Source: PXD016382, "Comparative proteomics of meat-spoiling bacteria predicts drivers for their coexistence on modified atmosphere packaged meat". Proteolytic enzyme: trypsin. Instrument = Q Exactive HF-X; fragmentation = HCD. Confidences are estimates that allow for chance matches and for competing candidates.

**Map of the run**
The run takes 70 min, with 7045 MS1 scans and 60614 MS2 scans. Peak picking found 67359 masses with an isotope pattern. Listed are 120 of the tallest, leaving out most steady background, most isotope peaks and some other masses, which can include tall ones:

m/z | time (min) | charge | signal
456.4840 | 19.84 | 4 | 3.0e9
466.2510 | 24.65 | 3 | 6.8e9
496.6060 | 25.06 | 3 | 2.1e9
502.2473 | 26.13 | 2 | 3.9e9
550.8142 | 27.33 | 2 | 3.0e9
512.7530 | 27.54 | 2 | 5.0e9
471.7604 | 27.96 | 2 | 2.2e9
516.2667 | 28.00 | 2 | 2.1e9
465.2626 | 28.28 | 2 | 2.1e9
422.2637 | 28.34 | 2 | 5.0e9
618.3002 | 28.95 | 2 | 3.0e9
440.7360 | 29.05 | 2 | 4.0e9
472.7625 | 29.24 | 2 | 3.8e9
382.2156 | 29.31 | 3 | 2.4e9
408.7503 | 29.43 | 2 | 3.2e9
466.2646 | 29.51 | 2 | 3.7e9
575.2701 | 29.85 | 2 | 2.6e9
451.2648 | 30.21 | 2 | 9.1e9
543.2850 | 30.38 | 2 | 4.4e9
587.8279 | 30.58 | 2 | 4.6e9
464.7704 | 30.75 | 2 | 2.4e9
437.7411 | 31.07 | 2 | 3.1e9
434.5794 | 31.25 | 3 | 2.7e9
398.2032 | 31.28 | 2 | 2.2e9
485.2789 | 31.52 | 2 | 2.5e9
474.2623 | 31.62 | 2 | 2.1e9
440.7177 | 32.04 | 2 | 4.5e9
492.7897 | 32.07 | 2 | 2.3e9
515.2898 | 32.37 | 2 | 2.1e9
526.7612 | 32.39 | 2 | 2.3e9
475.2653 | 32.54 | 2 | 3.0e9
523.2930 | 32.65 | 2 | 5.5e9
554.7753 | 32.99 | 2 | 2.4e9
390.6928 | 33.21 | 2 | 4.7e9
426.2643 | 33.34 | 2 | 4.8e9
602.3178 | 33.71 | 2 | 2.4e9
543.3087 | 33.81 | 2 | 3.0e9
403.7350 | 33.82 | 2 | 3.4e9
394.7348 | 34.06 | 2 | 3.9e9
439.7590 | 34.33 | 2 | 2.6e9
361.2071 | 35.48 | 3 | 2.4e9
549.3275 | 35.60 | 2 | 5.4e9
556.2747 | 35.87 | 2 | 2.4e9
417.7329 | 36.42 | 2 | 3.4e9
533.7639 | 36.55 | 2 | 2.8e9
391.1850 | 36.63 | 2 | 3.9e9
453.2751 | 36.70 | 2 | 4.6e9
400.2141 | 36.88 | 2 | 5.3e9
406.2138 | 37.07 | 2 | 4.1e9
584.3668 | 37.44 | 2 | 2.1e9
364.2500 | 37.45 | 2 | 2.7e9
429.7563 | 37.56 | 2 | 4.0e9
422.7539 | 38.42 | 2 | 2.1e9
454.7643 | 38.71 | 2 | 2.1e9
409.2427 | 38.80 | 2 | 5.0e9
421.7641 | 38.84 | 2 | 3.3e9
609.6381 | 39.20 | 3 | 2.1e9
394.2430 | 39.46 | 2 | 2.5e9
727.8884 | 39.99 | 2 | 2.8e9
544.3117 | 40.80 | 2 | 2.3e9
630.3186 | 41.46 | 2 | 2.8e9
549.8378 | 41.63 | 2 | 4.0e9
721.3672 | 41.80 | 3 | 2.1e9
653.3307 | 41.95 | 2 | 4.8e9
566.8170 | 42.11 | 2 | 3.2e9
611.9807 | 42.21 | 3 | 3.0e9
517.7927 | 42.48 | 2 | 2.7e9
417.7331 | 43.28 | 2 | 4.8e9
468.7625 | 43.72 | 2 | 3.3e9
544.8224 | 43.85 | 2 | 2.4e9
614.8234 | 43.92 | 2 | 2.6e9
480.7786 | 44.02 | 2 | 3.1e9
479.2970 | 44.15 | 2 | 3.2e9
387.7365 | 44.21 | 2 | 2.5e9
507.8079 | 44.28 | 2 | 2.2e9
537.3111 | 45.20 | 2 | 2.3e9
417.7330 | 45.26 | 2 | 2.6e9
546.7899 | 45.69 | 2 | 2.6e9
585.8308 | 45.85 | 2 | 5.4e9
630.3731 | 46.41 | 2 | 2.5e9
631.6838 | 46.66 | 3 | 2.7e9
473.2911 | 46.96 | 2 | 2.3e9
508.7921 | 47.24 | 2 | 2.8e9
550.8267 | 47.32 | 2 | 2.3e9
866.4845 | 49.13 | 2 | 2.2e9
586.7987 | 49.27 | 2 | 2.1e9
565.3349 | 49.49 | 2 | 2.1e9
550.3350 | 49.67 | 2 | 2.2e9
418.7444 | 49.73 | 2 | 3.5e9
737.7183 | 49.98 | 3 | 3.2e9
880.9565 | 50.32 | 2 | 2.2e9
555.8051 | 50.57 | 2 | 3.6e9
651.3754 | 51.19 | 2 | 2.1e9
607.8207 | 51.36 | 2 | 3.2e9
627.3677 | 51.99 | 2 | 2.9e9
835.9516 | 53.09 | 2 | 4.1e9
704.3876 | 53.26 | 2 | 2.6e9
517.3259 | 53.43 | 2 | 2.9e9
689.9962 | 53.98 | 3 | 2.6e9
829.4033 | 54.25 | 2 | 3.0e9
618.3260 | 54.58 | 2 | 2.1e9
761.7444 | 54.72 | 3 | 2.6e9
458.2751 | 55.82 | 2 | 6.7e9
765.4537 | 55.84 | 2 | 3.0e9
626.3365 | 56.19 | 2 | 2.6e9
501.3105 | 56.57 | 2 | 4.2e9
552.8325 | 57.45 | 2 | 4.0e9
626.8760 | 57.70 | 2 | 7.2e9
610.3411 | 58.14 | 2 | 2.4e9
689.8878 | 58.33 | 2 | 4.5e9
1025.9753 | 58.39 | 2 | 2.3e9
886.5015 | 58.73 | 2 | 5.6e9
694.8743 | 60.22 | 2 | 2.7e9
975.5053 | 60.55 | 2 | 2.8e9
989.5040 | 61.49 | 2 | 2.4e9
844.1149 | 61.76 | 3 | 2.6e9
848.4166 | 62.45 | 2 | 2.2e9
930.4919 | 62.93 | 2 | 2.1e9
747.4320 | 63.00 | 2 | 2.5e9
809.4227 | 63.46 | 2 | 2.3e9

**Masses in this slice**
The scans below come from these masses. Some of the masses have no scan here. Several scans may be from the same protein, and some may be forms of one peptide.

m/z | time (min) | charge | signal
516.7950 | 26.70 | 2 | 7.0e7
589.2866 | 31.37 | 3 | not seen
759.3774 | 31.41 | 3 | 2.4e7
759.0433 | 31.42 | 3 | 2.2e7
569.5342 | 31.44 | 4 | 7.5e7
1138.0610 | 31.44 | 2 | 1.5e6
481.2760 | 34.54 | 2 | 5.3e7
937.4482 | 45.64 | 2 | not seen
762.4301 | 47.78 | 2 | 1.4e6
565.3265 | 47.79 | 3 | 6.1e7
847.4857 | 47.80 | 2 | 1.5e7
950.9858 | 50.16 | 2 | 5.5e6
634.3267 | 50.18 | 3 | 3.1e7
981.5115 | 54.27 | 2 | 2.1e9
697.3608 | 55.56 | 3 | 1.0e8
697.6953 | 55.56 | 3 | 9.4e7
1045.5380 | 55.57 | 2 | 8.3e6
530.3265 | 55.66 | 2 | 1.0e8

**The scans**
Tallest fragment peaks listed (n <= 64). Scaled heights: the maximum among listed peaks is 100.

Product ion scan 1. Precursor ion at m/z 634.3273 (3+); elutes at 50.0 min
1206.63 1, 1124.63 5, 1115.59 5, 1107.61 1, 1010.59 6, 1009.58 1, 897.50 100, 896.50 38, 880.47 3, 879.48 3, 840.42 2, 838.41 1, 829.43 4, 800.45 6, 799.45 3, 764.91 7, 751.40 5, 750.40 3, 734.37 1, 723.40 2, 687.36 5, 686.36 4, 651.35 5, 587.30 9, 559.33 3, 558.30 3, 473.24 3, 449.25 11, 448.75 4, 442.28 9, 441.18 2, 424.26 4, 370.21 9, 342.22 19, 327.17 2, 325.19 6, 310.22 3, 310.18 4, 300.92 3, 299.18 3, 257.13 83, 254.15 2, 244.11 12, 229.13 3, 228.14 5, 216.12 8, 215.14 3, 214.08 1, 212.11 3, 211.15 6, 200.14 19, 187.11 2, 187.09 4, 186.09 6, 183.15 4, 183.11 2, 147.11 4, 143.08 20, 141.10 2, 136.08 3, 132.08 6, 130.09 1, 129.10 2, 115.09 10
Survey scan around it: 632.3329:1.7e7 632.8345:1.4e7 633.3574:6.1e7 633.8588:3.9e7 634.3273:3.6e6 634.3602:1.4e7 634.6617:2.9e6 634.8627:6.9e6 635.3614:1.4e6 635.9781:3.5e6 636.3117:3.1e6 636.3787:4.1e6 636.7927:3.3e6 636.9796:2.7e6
Proposed sequence: GWEGGISVSDDDKIPGLR
Probability: 0.90
Protein: NADH-dependent flavin oxidoreductase (C122C_0275, A0A9Q3SXV0)
Marked peaks: 216.12 is a2 | 244.11 is b2 | 442.28 is y4 | 448.75 is y8-NH3 2+ | 558.30 is y10 2+ | 651.35 is y12 2+ | 764.91 is y15 2+ | 829.43 is y16 2+ | 896.50 is y8-NH3 | 1115.59 is y10
Probably mixed in: AANLPLVNYYK, charge 2, m/z 633.36; its peaks: 143.08 is b2 | 147.11 is y1 | 257.13 is b3 | 310.18 is y2 | 370.21 is b4 | 473.24 is y3 | 686.36 is y5 | 799.45 is y6 | 1009.58 is y8

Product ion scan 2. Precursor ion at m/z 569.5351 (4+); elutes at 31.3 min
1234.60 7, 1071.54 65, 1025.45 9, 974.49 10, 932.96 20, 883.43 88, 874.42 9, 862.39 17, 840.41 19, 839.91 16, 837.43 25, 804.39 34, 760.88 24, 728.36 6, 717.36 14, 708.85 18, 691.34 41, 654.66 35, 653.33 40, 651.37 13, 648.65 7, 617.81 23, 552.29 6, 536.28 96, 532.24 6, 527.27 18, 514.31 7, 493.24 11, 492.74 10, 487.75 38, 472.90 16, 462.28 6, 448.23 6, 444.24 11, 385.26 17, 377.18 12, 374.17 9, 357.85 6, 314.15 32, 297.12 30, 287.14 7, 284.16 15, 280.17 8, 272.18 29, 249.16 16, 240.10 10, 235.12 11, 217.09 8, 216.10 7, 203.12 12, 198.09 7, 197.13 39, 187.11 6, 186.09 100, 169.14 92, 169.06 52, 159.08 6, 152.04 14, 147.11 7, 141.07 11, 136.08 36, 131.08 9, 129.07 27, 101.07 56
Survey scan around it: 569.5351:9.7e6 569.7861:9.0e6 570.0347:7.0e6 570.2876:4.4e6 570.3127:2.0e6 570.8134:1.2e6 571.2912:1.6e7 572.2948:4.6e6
Proposed sequence: GQQPVSASSQAYPHGEHEIPR
Probability: 0.99
Protein: NADH-dependent flavin oxidoreductase (C122C_0275, A0A9Q3SXV0)
Marked peaks: 101.07 is Q immonium | 131.08 is internal SA-CO | 136.08 is Y immonium | 141.07 is internal SA-H2O | 159.08 is internal SA | 169.06 is b2-NH3 | 169.14 is internal PV-CO | 186.09 is b2 | 187.11 is internal VS | 197.13 is internal PV | 198.09 is internal SQ-H2O | 216.10 is internal SQ | 235.12 is internal PH | 272.18 is y2 | 284.16 is internal PVS | 287.14 is internal SQA | 297.12 is b3-NH3 | 314.15 is b3 | 357.85 is y9 3+ | 374.17 is internal ASSQ | 385.26 is y3 | 487.75 is y8 2+ | 493.24 is b5-NH3 | 514.31 is y4 | 527.27 is y9-H2O 2+ | 536.28 is y9 2+ | 617.81 is y10 2+ | 651.37 is y5 | 653.33 is y11 2+ | 654.66 is y18 3+ | 708.85 is y12-NH3 2+ | 717.36 is y12 2+ | 760.88 is y13 2+ | 804.39 is y14 2+ | 837.43 is y7 | 839.91 is y15 2+ | 840.41 is y15 2+ iso1 | 874.42 is y16-H2O 2+ | 883.43 is y16 2+ | 932.96 is y17 2+ | 974.49 is y8 | 1071.54 is y9 | 1234.60 is y10

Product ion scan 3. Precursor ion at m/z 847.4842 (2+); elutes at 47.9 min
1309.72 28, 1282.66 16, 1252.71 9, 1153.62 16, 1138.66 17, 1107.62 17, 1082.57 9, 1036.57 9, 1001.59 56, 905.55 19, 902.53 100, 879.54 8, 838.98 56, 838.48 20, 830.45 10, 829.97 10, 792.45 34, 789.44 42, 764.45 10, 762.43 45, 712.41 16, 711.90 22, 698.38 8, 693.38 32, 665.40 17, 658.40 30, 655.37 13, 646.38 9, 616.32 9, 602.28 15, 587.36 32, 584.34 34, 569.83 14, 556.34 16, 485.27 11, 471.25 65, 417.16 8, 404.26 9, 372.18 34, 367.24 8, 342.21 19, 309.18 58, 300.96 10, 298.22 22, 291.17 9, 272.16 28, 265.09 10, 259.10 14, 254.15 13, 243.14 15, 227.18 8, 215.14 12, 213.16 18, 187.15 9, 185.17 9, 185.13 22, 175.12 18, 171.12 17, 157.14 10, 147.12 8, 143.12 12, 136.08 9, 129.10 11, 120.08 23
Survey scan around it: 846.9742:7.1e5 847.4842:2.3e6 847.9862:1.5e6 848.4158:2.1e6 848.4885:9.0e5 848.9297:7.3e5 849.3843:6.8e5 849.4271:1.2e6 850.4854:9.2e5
Proposed sequence: AVTLGNHVIMAPTTLR
Probability: 0.99
Protein: NADH-dependent flavin oxidoreductase (C122C_0275, A0A9Q3SXV0)
Marked peaks: 143.12 is a2 | 171.12 is b2 | 175.12 is y1 | 185.17 is internal VI-CO | 187.15 is internal TL-CO | 213.16 is internal VI | 215.14 is internal TL | 254.15 is b3-H2O | 272.16 is b3 | 367.24 is b4-H2O | 569.83 is y10 2+ | 587.36 is y5 | 655.37 is y12 2+ | 658.40 is y6 | 693.38 is b7 | 711.90 is y13 2+ | 762.43 is y14 2+ | 764.45 is a8 | 789.44 is y7 | 792.45 is b8 | 838.48 is precursor-H2O 2+ | 838.98 is precursor-NH3 2+ | 902.53 is y8 | 905.55 is b9 | 1001.59 is y9 | 1036.57 is b10 | 1107.62 is b11 | 1138.66 is y10 | 1252.71 is y11 | 1309.72 is y12

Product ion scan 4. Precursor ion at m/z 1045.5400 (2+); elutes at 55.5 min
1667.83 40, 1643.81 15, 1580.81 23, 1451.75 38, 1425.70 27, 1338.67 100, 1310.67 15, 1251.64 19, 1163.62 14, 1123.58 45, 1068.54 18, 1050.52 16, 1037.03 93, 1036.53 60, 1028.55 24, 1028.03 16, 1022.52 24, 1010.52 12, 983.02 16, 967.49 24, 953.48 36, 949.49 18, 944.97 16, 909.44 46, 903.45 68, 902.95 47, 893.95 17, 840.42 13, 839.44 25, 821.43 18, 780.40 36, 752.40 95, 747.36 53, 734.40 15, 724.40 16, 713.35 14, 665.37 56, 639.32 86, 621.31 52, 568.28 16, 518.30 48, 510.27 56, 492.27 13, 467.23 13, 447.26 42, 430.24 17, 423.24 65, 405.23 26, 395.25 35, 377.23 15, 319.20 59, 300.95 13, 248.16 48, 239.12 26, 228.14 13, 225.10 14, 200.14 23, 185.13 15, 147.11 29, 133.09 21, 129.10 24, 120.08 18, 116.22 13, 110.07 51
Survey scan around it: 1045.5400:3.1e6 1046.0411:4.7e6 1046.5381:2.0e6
Proposed sequence: ALTHSEISQTIEDFAQATK
Probability: 0.99
Protein: NADH-dependent flavin oxidoreductase (C122C_0275, A0A9Q3SXV0)
Marked peaks: 110.07 is H immonium | 120.08 is F immonium | 129.10 is y1-H2O | 147.11 is y1 | 185.13 is b2 | 225.10 is internal HS | 239.12 is internal TH | 248.16 is y2 | 319.20 is y3 | 395.25 is a4 | 405.23 is b4-H2O | 423.24 is b4 | 430.24 is y4-NH3 | 447.26 is y4 | 467.23 is internal HSEI | 492.27 is b5-H2O | 510.27 is b5 | 518.30 is y5 | 621.31 is b6-H2O | 639.32 is b6 | 665.37 is y6 | 713.35 is b13 2+ | 724.40 is a7 | 734.40 is b7-H2O | 752.40 is b7 | 780.40 is y7 | 821.43 is b8-H2O | 839.44 is b8 | 893.95 is y16-H2O 2+ | 902.95 is y16 2+ | 903.45 is y16 2+ iso1 | 909.44 is y8 | 949.49 is b9-H2O | 953.48 is y17 2+ | 967.49 is b9 | 1022.52 is y9 | 1036.53 is precursor-H2O 2+ | 1037.03 is precursor-NH3 2+ | 1068.54 is b10 | 1123.58 is y10 | 1163.62 is b11-H2O | 1251.64 is y11 | 1310.67 is b12 | 1338.67 is y12 | 1425.70 is b13 | 1451.75 is y13 | 1580.81 is y14 | 1643.81 is b15 | 1667.83 is y15

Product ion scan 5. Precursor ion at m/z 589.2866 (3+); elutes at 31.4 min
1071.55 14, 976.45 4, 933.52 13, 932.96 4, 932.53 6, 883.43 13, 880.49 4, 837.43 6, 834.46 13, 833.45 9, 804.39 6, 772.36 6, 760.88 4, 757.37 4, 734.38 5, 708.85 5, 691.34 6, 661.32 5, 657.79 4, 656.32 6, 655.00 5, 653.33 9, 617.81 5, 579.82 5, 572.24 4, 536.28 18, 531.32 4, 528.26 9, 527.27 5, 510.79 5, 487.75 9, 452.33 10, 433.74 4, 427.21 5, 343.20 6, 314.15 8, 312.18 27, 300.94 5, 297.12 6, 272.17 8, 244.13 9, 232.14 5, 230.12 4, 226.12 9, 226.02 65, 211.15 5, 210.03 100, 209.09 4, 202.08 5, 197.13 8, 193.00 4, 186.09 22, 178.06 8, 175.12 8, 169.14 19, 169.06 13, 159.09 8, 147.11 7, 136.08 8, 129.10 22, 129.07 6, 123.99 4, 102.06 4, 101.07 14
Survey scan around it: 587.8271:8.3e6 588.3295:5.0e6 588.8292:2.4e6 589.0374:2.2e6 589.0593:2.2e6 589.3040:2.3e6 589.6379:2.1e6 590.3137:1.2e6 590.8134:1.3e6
Against scan 2, this peptide measures about 509.27 Da lighter. Shared peaks include that scan's y7, y8 2+, y9, y9 2+, y10 2+, y11 2+, y13 2+ and y14 2+.
Proposed sequence: SASSQAYPHGEHEIPR
Probability: 0.99
Protein: NADH-dependent flavin oxidoreductase (C122C_0275, A0A9Q3SXV0)
Marked peaks: 101.07 is Q immonium | 102.06 is E immonium | 136.08 is Y immonium | 175.12 is y1 | 272.17 is y2 | 487.75 is y8 2+ | 527.27 is y9-H2O 2+ | 536.28 is y9 2+ | 617.81 is y10 2+ | 653.33 is y11 2+ | 708.85 is y12-NH3 2+ | 760.88 is y13 2+ | 804.39 is y14 2+ | 837.43 is y7 | 883.43 is precursor 2+ | 1071.55 is y9

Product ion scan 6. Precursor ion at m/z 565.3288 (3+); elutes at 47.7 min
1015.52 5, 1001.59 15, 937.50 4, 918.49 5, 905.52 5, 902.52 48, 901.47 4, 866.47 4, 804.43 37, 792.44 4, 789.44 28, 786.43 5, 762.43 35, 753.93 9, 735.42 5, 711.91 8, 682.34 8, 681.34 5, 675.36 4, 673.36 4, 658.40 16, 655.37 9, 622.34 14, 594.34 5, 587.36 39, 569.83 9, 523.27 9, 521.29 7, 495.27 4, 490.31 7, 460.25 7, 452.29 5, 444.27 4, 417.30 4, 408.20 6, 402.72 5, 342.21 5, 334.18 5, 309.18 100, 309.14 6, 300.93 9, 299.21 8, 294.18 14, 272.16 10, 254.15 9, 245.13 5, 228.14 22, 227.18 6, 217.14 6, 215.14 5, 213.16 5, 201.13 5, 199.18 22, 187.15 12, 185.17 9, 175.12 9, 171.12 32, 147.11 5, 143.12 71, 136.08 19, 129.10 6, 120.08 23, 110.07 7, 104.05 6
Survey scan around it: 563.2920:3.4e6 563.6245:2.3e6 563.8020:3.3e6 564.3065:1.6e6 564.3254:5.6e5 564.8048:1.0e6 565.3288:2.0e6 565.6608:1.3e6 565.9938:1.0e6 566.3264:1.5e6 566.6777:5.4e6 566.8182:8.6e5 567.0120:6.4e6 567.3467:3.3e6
The same neutral mass as scan 3, at another charge and at about the same time. The peaks in common include that scan's y6, y7, y8, y9, y10 2+, y12 2+, y13 2+ and y14 2+.
Proposed sequence: AVTLGNHVIMAPTTLR
Probability: 0.99
Protein: NADH-dependent flavin oxidoreductase (C122C_0275, A0A9Q3SXV0)
Marked peaks: 104.05 is M immonium | 110.07 is H immonium | 143.12 is a2 | 171.12 is b2 | 175.12 is y1 | 185.17 is internal VI-CO | 187.15 is internal TL-CO | 201.13 is internal VT | 213.16 is internal VI | 215.14 is internal TL | 217.14 is internal IM-CO | 245.13 is internal IM | 254.15 is b3-H2O | 272.16 is b3 | 294.18 is y5 2+ | 309.14 is internal GNH | 408.20 is internal GNHV | 444.27 is b9-H2O 2+ | 490.31 is y4 | 569.83 is y10 2+ | 587.36 is y5 | 655.37 is y12 2+ | 658.40 is y6 | 675.36 is b7-H2O | 711.91 is y13 2+ | 753.93 is y14-NH3 2+ | 762.43 is y14 2+ | 789.44 is y7 | 792.44 is b8 | 902.52 is y8 | 905.52 is b9 | 1001.59 is y9

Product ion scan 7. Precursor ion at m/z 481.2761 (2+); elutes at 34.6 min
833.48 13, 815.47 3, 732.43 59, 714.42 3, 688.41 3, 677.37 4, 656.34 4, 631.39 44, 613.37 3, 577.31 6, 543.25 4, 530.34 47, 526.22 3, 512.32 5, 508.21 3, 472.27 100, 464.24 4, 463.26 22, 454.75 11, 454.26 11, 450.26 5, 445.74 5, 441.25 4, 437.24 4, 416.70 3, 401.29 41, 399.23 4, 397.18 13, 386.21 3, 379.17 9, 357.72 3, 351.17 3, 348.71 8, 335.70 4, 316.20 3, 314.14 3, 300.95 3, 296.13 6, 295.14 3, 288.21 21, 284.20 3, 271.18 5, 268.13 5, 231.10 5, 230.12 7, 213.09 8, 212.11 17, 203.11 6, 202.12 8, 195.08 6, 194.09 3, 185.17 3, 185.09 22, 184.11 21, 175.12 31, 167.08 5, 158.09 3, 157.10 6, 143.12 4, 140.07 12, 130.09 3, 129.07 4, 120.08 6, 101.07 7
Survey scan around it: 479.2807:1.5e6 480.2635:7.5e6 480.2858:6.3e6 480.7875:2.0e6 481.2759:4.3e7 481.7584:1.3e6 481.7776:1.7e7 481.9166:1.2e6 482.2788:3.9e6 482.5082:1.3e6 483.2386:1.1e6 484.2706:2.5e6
Proposed sequence: QTTTEILR
Probability: 0.99
Protein: NADH-dependent flavin oxidoreductase (C122C_0275, A0A9Q3SXV0)
Marked peaks: 101.07 is a1 | 158.09 is y1-NH3 | 175.12 is y1 | 185.09 is internal TT-H2O | 202.12 is a2 | 203.11 is internal TT | 212.11 is b2-H2O | 213.09 is b2-NH3 | 230.12 is b2 | 231.10 is internal TE | 271.18 is y2-NH3 | 288.21 is y2 | 314.14 is b3-NH3 | 316.20 is y5 2+ | 357.72 is y6-H2O 2+ | 401.29 is y3 | 472.27 is precursor-H2O 2+ | 512.32 is y4-H2O | 530.34 is y4 | 543.25 is b5-H2O | 613.37 is y5-H2O | 631.39 is y5 | 656.34 is b6-H2O | 714.42 is y6-H2O | 732.43 is y6 | 815.47 is y7-H2O | 833.48 is y7

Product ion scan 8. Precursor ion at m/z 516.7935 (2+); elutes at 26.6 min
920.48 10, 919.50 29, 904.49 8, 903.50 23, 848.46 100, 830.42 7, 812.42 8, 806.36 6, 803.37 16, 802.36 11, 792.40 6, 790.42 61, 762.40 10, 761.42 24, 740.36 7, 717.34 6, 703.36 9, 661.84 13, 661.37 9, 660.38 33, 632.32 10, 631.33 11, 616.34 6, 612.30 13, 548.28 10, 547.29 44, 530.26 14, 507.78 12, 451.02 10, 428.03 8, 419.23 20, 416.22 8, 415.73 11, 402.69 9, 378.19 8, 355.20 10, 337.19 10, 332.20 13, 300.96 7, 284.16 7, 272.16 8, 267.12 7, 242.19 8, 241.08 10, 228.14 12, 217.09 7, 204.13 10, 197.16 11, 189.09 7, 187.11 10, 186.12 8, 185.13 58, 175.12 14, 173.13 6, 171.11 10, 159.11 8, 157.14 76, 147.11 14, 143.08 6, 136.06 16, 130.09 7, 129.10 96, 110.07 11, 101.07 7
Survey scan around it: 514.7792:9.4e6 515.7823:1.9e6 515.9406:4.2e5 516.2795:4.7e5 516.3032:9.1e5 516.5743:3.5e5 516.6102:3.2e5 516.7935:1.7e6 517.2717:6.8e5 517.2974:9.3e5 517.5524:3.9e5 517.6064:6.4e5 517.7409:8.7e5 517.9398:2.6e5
Proposed sequence: LASTIQSGGAK
Probability: 0.99
Protein: NADH-dependent flavin oxidoreductase (C122C_0275, A0A9Q3SXV0)
Marked peaks: 101.07 is Q immonium | 129.10 is y1-H2O | 130.09 is y1-NH3 | 147.11 is y1 | 157.14 is a2 | 185.13 is b2 | 332.20 is y4 | 415.73 is y9-H2O 2+ | 416.22 is y9-NH3 2+ | 419.23 is y5 | 530.26 is y6-NH3 | 547.29 is y6 | 660.38 is y7 | 761.42 is y8 | 848.46 is y9 | 919.50 is y10

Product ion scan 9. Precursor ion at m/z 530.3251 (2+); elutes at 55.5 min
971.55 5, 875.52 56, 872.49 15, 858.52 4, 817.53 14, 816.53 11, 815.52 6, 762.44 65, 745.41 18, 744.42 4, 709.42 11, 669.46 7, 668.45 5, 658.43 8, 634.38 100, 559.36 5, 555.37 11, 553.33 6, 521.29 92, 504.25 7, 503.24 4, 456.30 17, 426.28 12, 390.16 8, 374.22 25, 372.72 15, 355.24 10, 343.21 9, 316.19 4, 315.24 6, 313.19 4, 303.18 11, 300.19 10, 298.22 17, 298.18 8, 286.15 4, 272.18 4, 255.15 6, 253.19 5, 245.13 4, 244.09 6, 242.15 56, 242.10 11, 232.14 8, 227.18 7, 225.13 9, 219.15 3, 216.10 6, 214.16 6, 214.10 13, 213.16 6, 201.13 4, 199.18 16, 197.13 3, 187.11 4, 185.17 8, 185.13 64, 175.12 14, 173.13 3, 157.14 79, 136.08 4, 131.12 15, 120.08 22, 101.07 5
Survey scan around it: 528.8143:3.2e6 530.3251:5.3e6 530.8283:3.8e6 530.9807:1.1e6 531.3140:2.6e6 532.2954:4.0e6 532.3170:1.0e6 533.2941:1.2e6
Proposed sequence: AILQIFAAGR
Probability: 0.99
Protein: NADH-dependent flavin oxidoreductase (C122C_0275, A0A9Q3SXV0)
Marked peaks: 101.07 is Q immonium | 120.08 is F immonium | 157.14 is a2 | 175.12 is y1 | 185.13 is b2 | 199.18 is internal IL-CO | 214.16 is internal LQ-CO | 227.18 is internal IL | 232.14 is y2 | 242.15 is internal LQ | 286.15 is y3-NH3 | 298.22 is b3 | 303.18 is y3 | 355.24 is internal ILQ | 374.22 is y4 | 426.28 is b4 | 521.29 is y5 | 634.38 is y6 | 745.41 is y7-NH3 | 762.44 is y7 | 875.52 is y8

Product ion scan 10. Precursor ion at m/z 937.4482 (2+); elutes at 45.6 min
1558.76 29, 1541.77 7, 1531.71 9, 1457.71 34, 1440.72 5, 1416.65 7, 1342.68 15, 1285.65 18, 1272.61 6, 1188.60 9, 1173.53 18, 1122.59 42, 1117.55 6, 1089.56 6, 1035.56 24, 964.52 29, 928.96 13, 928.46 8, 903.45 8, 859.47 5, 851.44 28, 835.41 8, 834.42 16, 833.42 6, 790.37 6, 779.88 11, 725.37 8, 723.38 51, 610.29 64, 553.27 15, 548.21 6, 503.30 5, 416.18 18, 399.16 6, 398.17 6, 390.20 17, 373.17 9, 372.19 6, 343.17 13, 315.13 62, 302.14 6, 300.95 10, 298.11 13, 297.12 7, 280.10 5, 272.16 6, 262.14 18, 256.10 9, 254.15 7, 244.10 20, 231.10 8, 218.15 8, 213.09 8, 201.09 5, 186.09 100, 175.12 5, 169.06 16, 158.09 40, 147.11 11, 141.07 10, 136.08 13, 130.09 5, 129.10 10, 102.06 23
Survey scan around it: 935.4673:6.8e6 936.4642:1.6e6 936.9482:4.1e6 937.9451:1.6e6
Proposed sequence: NAETDGYSALQLGYQDK at M+1
Probability: 0.90
Protein: Large ribosomal subunit protein uL3 (rplC, A0A9Q3SXV7)
Marked peaks: 102.06 is E immonium | 129.10 is y1-H2O | 130.09 is y1-NH3 | 136.08 is Y immonium | 147.11 is y1 | 158.09 is a2 | 169.06 is b2-NH3 | 186.09 is b2 | 201.09 is internal AE | 213.09 is internal ET-H2O | 231.10 is internal ET | 244.10 is internal QD | 254.15 is internal SAL-H2O | 262.14 is y2 | 272.16 is internal SAL | 297.12 is b3-H2O | 298.11 is b3-NH3 | 302.14 is internal AET | 315.13 is b3 | 372.19 is y3-H2O | 373.17 is y3-NH3 | 390.20 is y3 | 398.17 is b4-H2O | 416.18 is b4 | 553.27 is y4 | 610.29 is y5 | 723.38 is y6 | 779.88 is y14 2+ | 833.42 is y7-H2O | 834.42 is y7-NH3 | 835.41 is y15-H2O 2+ | 851.44 is y7 | 964.52 is y8 | 1035.56 is y9 | 1122.59 is y10 | 1285.65 is y11 | 1342.68 is y12 | 1457.71 is y13 | 1558.76 is y14

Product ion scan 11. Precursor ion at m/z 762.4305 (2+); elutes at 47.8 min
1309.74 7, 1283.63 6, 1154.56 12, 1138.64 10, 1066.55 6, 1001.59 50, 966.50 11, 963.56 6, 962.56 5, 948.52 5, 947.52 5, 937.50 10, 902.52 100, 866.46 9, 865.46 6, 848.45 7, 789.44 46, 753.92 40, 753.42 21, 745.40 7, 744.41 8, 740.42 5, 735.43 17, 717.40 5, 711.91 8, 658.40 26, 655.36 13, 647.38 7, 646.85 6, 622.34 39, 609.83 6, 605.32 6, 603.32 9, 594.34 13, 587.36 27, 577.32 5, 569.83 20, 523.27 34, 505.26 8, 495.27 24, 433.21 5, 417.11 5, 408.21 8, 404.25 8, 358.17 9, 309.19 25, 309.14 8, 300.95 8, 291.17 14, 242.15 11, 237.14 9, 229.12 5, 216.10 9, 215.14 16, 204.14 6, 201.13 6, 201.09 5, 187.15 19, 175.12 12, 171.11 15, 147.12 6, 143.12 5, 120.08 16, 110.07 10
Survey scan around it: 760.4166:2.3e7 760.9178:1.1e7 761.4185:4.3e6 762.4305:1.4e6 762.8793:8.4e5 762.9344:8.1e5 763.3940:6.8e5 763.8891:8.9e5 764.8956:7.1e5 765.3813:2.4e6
Relative to scan 3, this peptide measures about 170.11 Da lighter. The two peak together, so the shorter may have broken off the longer in the ion source. Shared peaks include that scan's y5, y6, y7, y8, y9, y10 2+, y12 2+ and y13 2+. Shifted by that mass: that scan's b7 to 523.27 (b5 here), b8 to 622.34 (b6 here), b9 to 735.43 (b7 here), b10 to 866.46 (b8 here), b11 to 937.50 (b9 here).
Proposed sequence: TLGNHVIMAPTTLR
Probability: 0.99
Protein: NADH-dependent flavin oxidoreductase (C122C_0275, A0A9Q3SXV0)
Marked peaks: 110.07 is H immonium | 143.12 is internal LG-CO | 171.11 is internal LG | 175.12 is y1 | 187.15 is a2 | 215.14 is b2 | 237.14 is internal HV | 309.14 is internal GNH | 495.27 is a5 | 505.26 is b5-H2O | 523.27 is b5 | 569.83 is y10 2+ | 587.36 is y5 | 594.34 is a6 | 605.32 is b6-NH3 | 609.83 is b12-H2O 2+ | 622.34 is b6 | 646.85 is y12-NH3 2+ | 655.36 is y12 2+ | 658.40 is y6 | 711.91 is y13 2+ | 735.43 is b7 | 753.42 is precursor-H2O 2+ | 753.92 is precursor-NH3 2+ | 789.44 is y7 | 848.45 is b8-H2O | 866.46 is b8 | 902.52 is y8 | 937.50 is b9 | 1001.59 is y9

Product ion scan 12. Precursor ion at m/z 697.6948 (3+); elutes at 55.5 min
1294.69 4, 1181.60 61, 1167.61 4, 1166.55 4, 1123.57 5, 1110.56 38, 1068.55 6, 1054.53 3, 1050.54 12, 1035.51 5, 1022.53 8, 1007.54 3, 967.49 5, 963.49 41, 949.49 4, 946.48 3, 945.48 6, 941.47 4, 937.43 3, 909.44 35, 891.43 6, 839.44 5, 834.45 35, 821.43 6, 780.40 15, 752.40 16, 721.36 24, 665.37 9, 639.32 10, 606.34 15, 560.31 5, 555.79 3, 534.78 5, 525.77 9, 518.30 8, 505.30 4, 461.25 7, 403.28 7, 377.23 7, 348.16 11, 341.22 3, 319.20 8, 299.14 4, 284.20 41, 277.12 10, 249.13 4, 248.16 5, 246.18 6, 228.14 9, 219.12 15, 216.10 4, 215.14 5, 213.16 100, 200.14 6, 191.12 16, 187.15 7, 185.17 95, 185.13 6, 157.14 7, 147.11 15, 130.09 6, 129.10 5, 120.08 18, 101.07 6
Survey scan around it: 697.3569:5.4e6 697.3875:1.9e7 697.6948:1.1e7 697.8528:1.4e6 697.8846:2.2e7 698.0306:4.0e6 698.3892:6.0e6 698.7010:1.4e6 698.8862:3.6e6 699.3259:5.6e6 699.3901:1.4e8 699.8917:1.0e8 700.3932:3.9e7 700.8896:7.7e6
Proposed sequence: ALTHSEISQTIEDFAQATK at M+1
Probability: 0.99
Protein: NADH-dependent flavin oxidoreductase (C122C_0275, A0A9Q3SXV0)
Marked peaks: 101.07 is Q immonium | 120.08 is F immonium | 129.10 is y1-H2O | 130.09 is y1-NH3 | 147.11 is y1 | 157.14 is a2 | 185.13 is b2 | 248.16 is y2 | 319.20 is y3 | 518.30 is y5 | 525.77 is b10-H2O 2+ | 534.78 is b10 2+ | 639.32 is b6 | 665.37 is y6 | 752.40 is b7 | 780.40 is y7 | 821.43 is b8-H2O | 839.44 is b8 | 891.43 is y8-H2O | 909.44 is y8 | 949.49 is b9-H2O | 967.49 is b9 | 1022.53 is y9 | 1050.54 is b10-H2O | 1068.55 is b10 | 1123.57 is y10

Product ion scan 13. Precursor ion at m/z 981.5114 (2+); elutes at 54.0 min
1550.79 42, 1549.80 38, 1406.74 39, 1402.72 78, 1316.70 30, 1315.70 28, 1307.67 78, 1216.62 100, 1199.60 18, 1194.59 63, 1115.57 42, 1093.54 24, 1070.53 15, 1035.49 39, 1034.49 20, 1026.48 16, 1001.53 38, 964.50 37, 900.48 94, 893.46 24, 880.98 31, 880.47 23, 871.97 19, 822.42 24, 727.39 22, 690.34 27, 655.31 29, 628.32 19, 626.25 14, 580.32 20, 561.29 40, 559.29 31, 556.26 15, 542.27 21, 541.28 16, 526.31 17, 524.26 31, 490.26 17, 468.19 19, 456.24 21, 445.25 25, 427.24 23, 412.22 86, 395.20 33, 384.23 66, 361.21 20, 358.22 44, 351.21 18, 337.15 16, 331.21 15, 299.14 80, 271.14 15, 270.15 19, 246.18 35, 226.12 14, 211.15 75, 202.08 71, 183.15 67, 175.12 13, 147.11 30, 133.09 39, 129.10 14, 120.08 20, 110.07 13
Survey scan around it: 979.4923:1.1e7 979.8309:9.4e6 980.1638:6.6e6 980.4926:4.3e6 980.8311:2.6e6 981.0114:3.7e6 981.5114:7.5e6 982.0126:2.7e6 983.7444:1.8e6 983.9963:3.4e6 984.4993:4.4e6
Proposed sequence: SNPLFSVTNTPIEAEDVK at M+1
Probability: 0.90
Protein: Phosphoketolase family protein (C122C_1576, A0A9Q3SWF7)
Marked peaks: 120.08 is F immonium | 129.10 is y1-H2O | 147.11 is y1 | 183.15 is internal PL-CO | 202.08 is b2 | 211.15 is internal PL | 246.18 is y2 | 271.14 is a3 | 299.14 is b3 | 358.22 is internal PLF | 361.21 is y3 | 384.23 is a4 | 395.20 is b4-NH3 | 412.22 is b4 | 445.25 is internal PLFS | 490.26 is y4 | 541.28 is b5-H2O | 542.27 is b5-NH3 | 559.29 is b5 | 561.29 is y5 | 628.32 is b6-H2O | 690.34 is y6 | 727.39 is b7-H2O | 880.47 is y16 2+ | 880.98 is y16 2+ iso1 | 900.48 is y8 | 1001.53 is y9 | 1115.57 is y10 | 1199.60 is y11-NH3 | 1216.62 is y11 | 1315.70 is y12 | 1316.70 is y12 iso1 | 1402.72 is y13 | 1549.80 is y14
Probably mixed in: AQGPAMVITEAAYVNDVGR, charge 2, m/z 981.49; its peaks: 175.12 is y1 | 331.21 is y3 | 822.42 is y7 | 893.46 is y8 | 964.50 is y9 | 1093.54 is y10 | 1194.59 is y11 | 1307.67 is y12 | 1406.74 is y13

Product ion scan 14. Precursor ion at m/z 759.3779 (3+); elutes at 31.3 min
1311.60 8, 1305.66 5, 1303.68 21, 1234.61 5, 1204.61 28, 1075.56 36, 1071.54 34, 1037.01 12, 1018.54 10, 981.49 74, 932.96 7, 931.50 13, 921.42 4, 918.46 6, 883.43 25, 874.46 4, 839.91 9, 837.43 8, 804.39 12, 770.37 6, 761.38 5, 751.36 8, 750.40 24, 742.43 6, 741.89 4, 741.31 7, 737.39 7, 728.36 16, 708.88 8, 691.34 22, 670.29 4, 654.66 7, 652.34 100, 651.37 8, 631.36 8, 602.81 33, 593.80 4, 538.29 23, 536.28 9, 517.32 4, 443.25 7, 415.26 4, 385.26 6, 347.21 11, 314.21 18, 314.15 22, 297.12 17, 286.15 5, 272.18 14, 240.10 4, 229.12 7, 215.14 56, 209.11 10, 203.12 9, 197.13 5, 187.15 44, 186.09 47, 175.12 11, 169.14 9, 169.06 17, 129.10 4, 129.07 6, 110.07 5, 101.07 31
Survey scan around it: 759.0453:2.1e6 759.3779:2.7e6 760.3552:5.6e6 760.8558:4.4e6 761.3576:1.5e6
Proposed sequence: GQQPVSASSQAYPHGEHEIPR at M+1
Probability: 0.99
Protein: NADH-dependent flavin oxidoreductase (C122C_0275, A0A9Q3SXV0)
Marked peaks: 101.07 is Q immonium | 110.07 is H immonium | 169.06 is b2-NH3 | 175.12 is y1 | 186.09 is b2 | 272.18 is y2 | 297.12 is b3-NH3 | 314.15 is b3 | 385.26 is y3 | 536.28 is y9 2+ | 651.37 is y5 | 654.66 is y18 3+ | 804.39 is y14 2+ | 837.43 is y7 | 839.91 is y15 2+ | 883.43 is y16 2+ | 932.96 is y17 2+ | 981.49 is y18 2+ | 1037.01 is y19-NH3 2+ | 1071.54 is y9 | 1234.61 is y10

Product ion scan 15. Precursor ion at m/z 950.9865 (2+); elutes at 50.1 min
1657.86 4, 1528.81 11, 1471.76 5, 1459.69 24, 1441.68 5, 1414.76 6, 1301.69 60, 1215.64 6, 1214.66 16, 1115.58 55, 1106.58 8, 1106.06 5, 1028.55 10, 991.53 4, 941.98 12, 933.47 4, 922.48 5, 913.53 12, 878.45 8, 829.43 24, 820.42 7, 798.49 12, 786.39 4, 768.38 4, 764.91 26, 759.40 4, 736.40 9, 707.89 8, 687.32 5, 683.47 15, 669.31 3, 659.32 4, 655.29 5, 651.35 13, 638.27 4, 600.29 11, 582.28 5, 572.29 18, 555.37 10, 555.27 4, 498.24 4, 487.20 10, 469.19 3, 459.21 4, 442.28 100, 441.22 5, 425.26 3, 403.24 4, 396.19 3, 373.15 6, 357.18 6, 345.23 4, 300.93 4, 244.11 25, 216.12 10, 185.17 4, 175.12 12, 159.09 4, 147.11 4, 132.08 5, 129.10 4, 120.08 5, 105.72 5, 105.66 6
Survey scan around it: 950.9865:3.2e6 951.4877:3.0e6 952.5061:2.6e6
The same neutral mass as scan 1, at another charge and at about the same time. The peaks in common include scan 1's b2, y4, y10, y12 2+, y15 2+ and y16 2+.
Proposed sequence: GWEGGISVSDDDKIPGLR
Probability: 0.99
Protein: NADH-dependent flavin oxidoreductase (C122C_0275, A0A9Q3SXV0)
Marked peaks: 159.09 is W immonium | 175.12 is y1 | 216.12 is a2 | 244.11 is b2 | 345.23 is y3 | 357.18 is internal EGGI | 373.15 is b3 | 425.26 is y4-NH3 | 442.28 is y4 | 459.21 is a5 | 469.19 is b5-H2O | 487.20 is b5 | 555.37 is y5 | 572.29 is a6 | 582.28 is b6-H2O | 600.29 is b6 | 651.35 is y12 2+ | 659.32 is a7 | 669.31 is b7-H2O | 683.47 is y6 | 687.32 is b7 | 707.89 is y13 2+ | 736.40 is y14 2+ | 764.91 is y15 2+ | 768.38 is b8-H2O | 786.39 is b8 | 798.49 is y7 | 820.42 is y16-H2O 2+ | 829.43 is y16 2+ | 913.53 is y8 | 922.48 is y17 2+ | 941.98 is precursor-H2O 2+ | 1028.55 is y9 | 1115.58 is y10 | 1214.66 is y11 | 1301.69 is y12 | 1414.76 is y13 | 1441.68 is b14-H2O | 1459.69 is b14 | 1528.81 is y15 | 1657.86 is y16

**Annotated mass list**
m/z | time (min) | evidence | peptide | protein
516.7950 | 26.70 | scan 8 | LASTIQSGGAK | NADH-dependent flavin oxidoreductase (A0A9Q3SXV0)
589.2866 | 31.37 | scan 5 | SASSQAYPHGEHEIPR | NADH-dependent flavin oxidoreductase (A0A9Q3SXV0)
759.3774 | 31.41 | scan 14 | GQQPVSASSQAYPHGEHEIPR at M+1 | NADH-dependent flavin oxidoreductase (A0A9Q3SXV0)
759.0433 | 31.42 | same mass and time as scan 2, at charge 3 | GQQPVSASSQAYPHGEHEIPR | NADH-dependent flavin oxidoreductase (A0A9Q3SXV0)
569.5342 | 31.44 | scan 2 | GQQPVSASSQAYPHGEHEIPR | NADH-dependent flavin oxidoreductase (A0A9Q3SXV0)
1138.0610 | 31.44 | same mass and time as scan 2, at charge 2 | GQQPVSASSQAYPHGEHEIPR | NADH-dependent flavin oxidoreductase (A0A9Q3SXV0)
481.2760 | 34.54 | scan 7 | QTTTEILR | NADH-dependent flavin oxidoreductase (A0A9Q3SXV0)
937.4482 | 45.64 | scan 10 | NAETDGYSALQLGYQDK at M+1 | rplC
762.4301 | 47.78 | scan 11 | TLGNHVIMAPTTLR | NADH-dependent flavin oxidoreductase (A0A9Q3SXV0)
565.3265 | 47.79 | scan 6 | AVTLGNHVIMAPTTLR | NADH-dependent flavin oxidoreductase (A0A9Q3SXV0)
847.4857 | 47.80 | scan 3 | AVTLGNHVIMAPTTLR | NADH-dependent flavin oxidoreductase (A0A9Q3SXV0)
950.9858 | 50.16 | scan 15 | GWEGGISVSDDDKIPGLR | NADH-dependent flavin oxidoreductase (A0A9Q3SXV0)
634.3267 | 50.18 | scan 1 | GWEGGISVSDDDKIPGLR | NADH-dependent flavin oxidoreductase (A0A9Q3SXV0)
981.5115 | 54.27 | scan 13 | SNPLFSVTNTPIEAEDVK at M+1 | Phosphoketolase family protein (A0A9Q3SWF7)
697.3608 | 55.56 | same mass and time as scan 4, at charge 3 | ALTHSEISQTIEDFAQATK | NADH-dependent flavin oxidoreductase (A0A9Q3SXV0)
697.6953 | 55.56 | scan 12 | ALTHSEISQTIEDFAQATK at M+1 | NADH-dependent flavin oxidoreductase (A0A9Q3SXV0)
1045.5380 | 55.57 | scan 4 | ALTHSEISQTIEDFAQATK | NADH-dependent flavin oxidoreductase (A0A9Q3SXV0)
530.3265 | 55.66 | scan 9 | AILQIFAAGR | NADH-dependent flavin oxidoreductase (A0A9Q3SXV0)

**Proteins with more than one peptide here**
- Scans 1, 2, 3, 4, 5, 6, 7, 8, 9, 11, 12, 14 and 15: 9 peptides of NADH-dependent flavin oxidoreductase (C122C_0275, A0A9Q3SXV0). These scans cover residues 17-32, 71-88 and 90-158 of its 414 residues.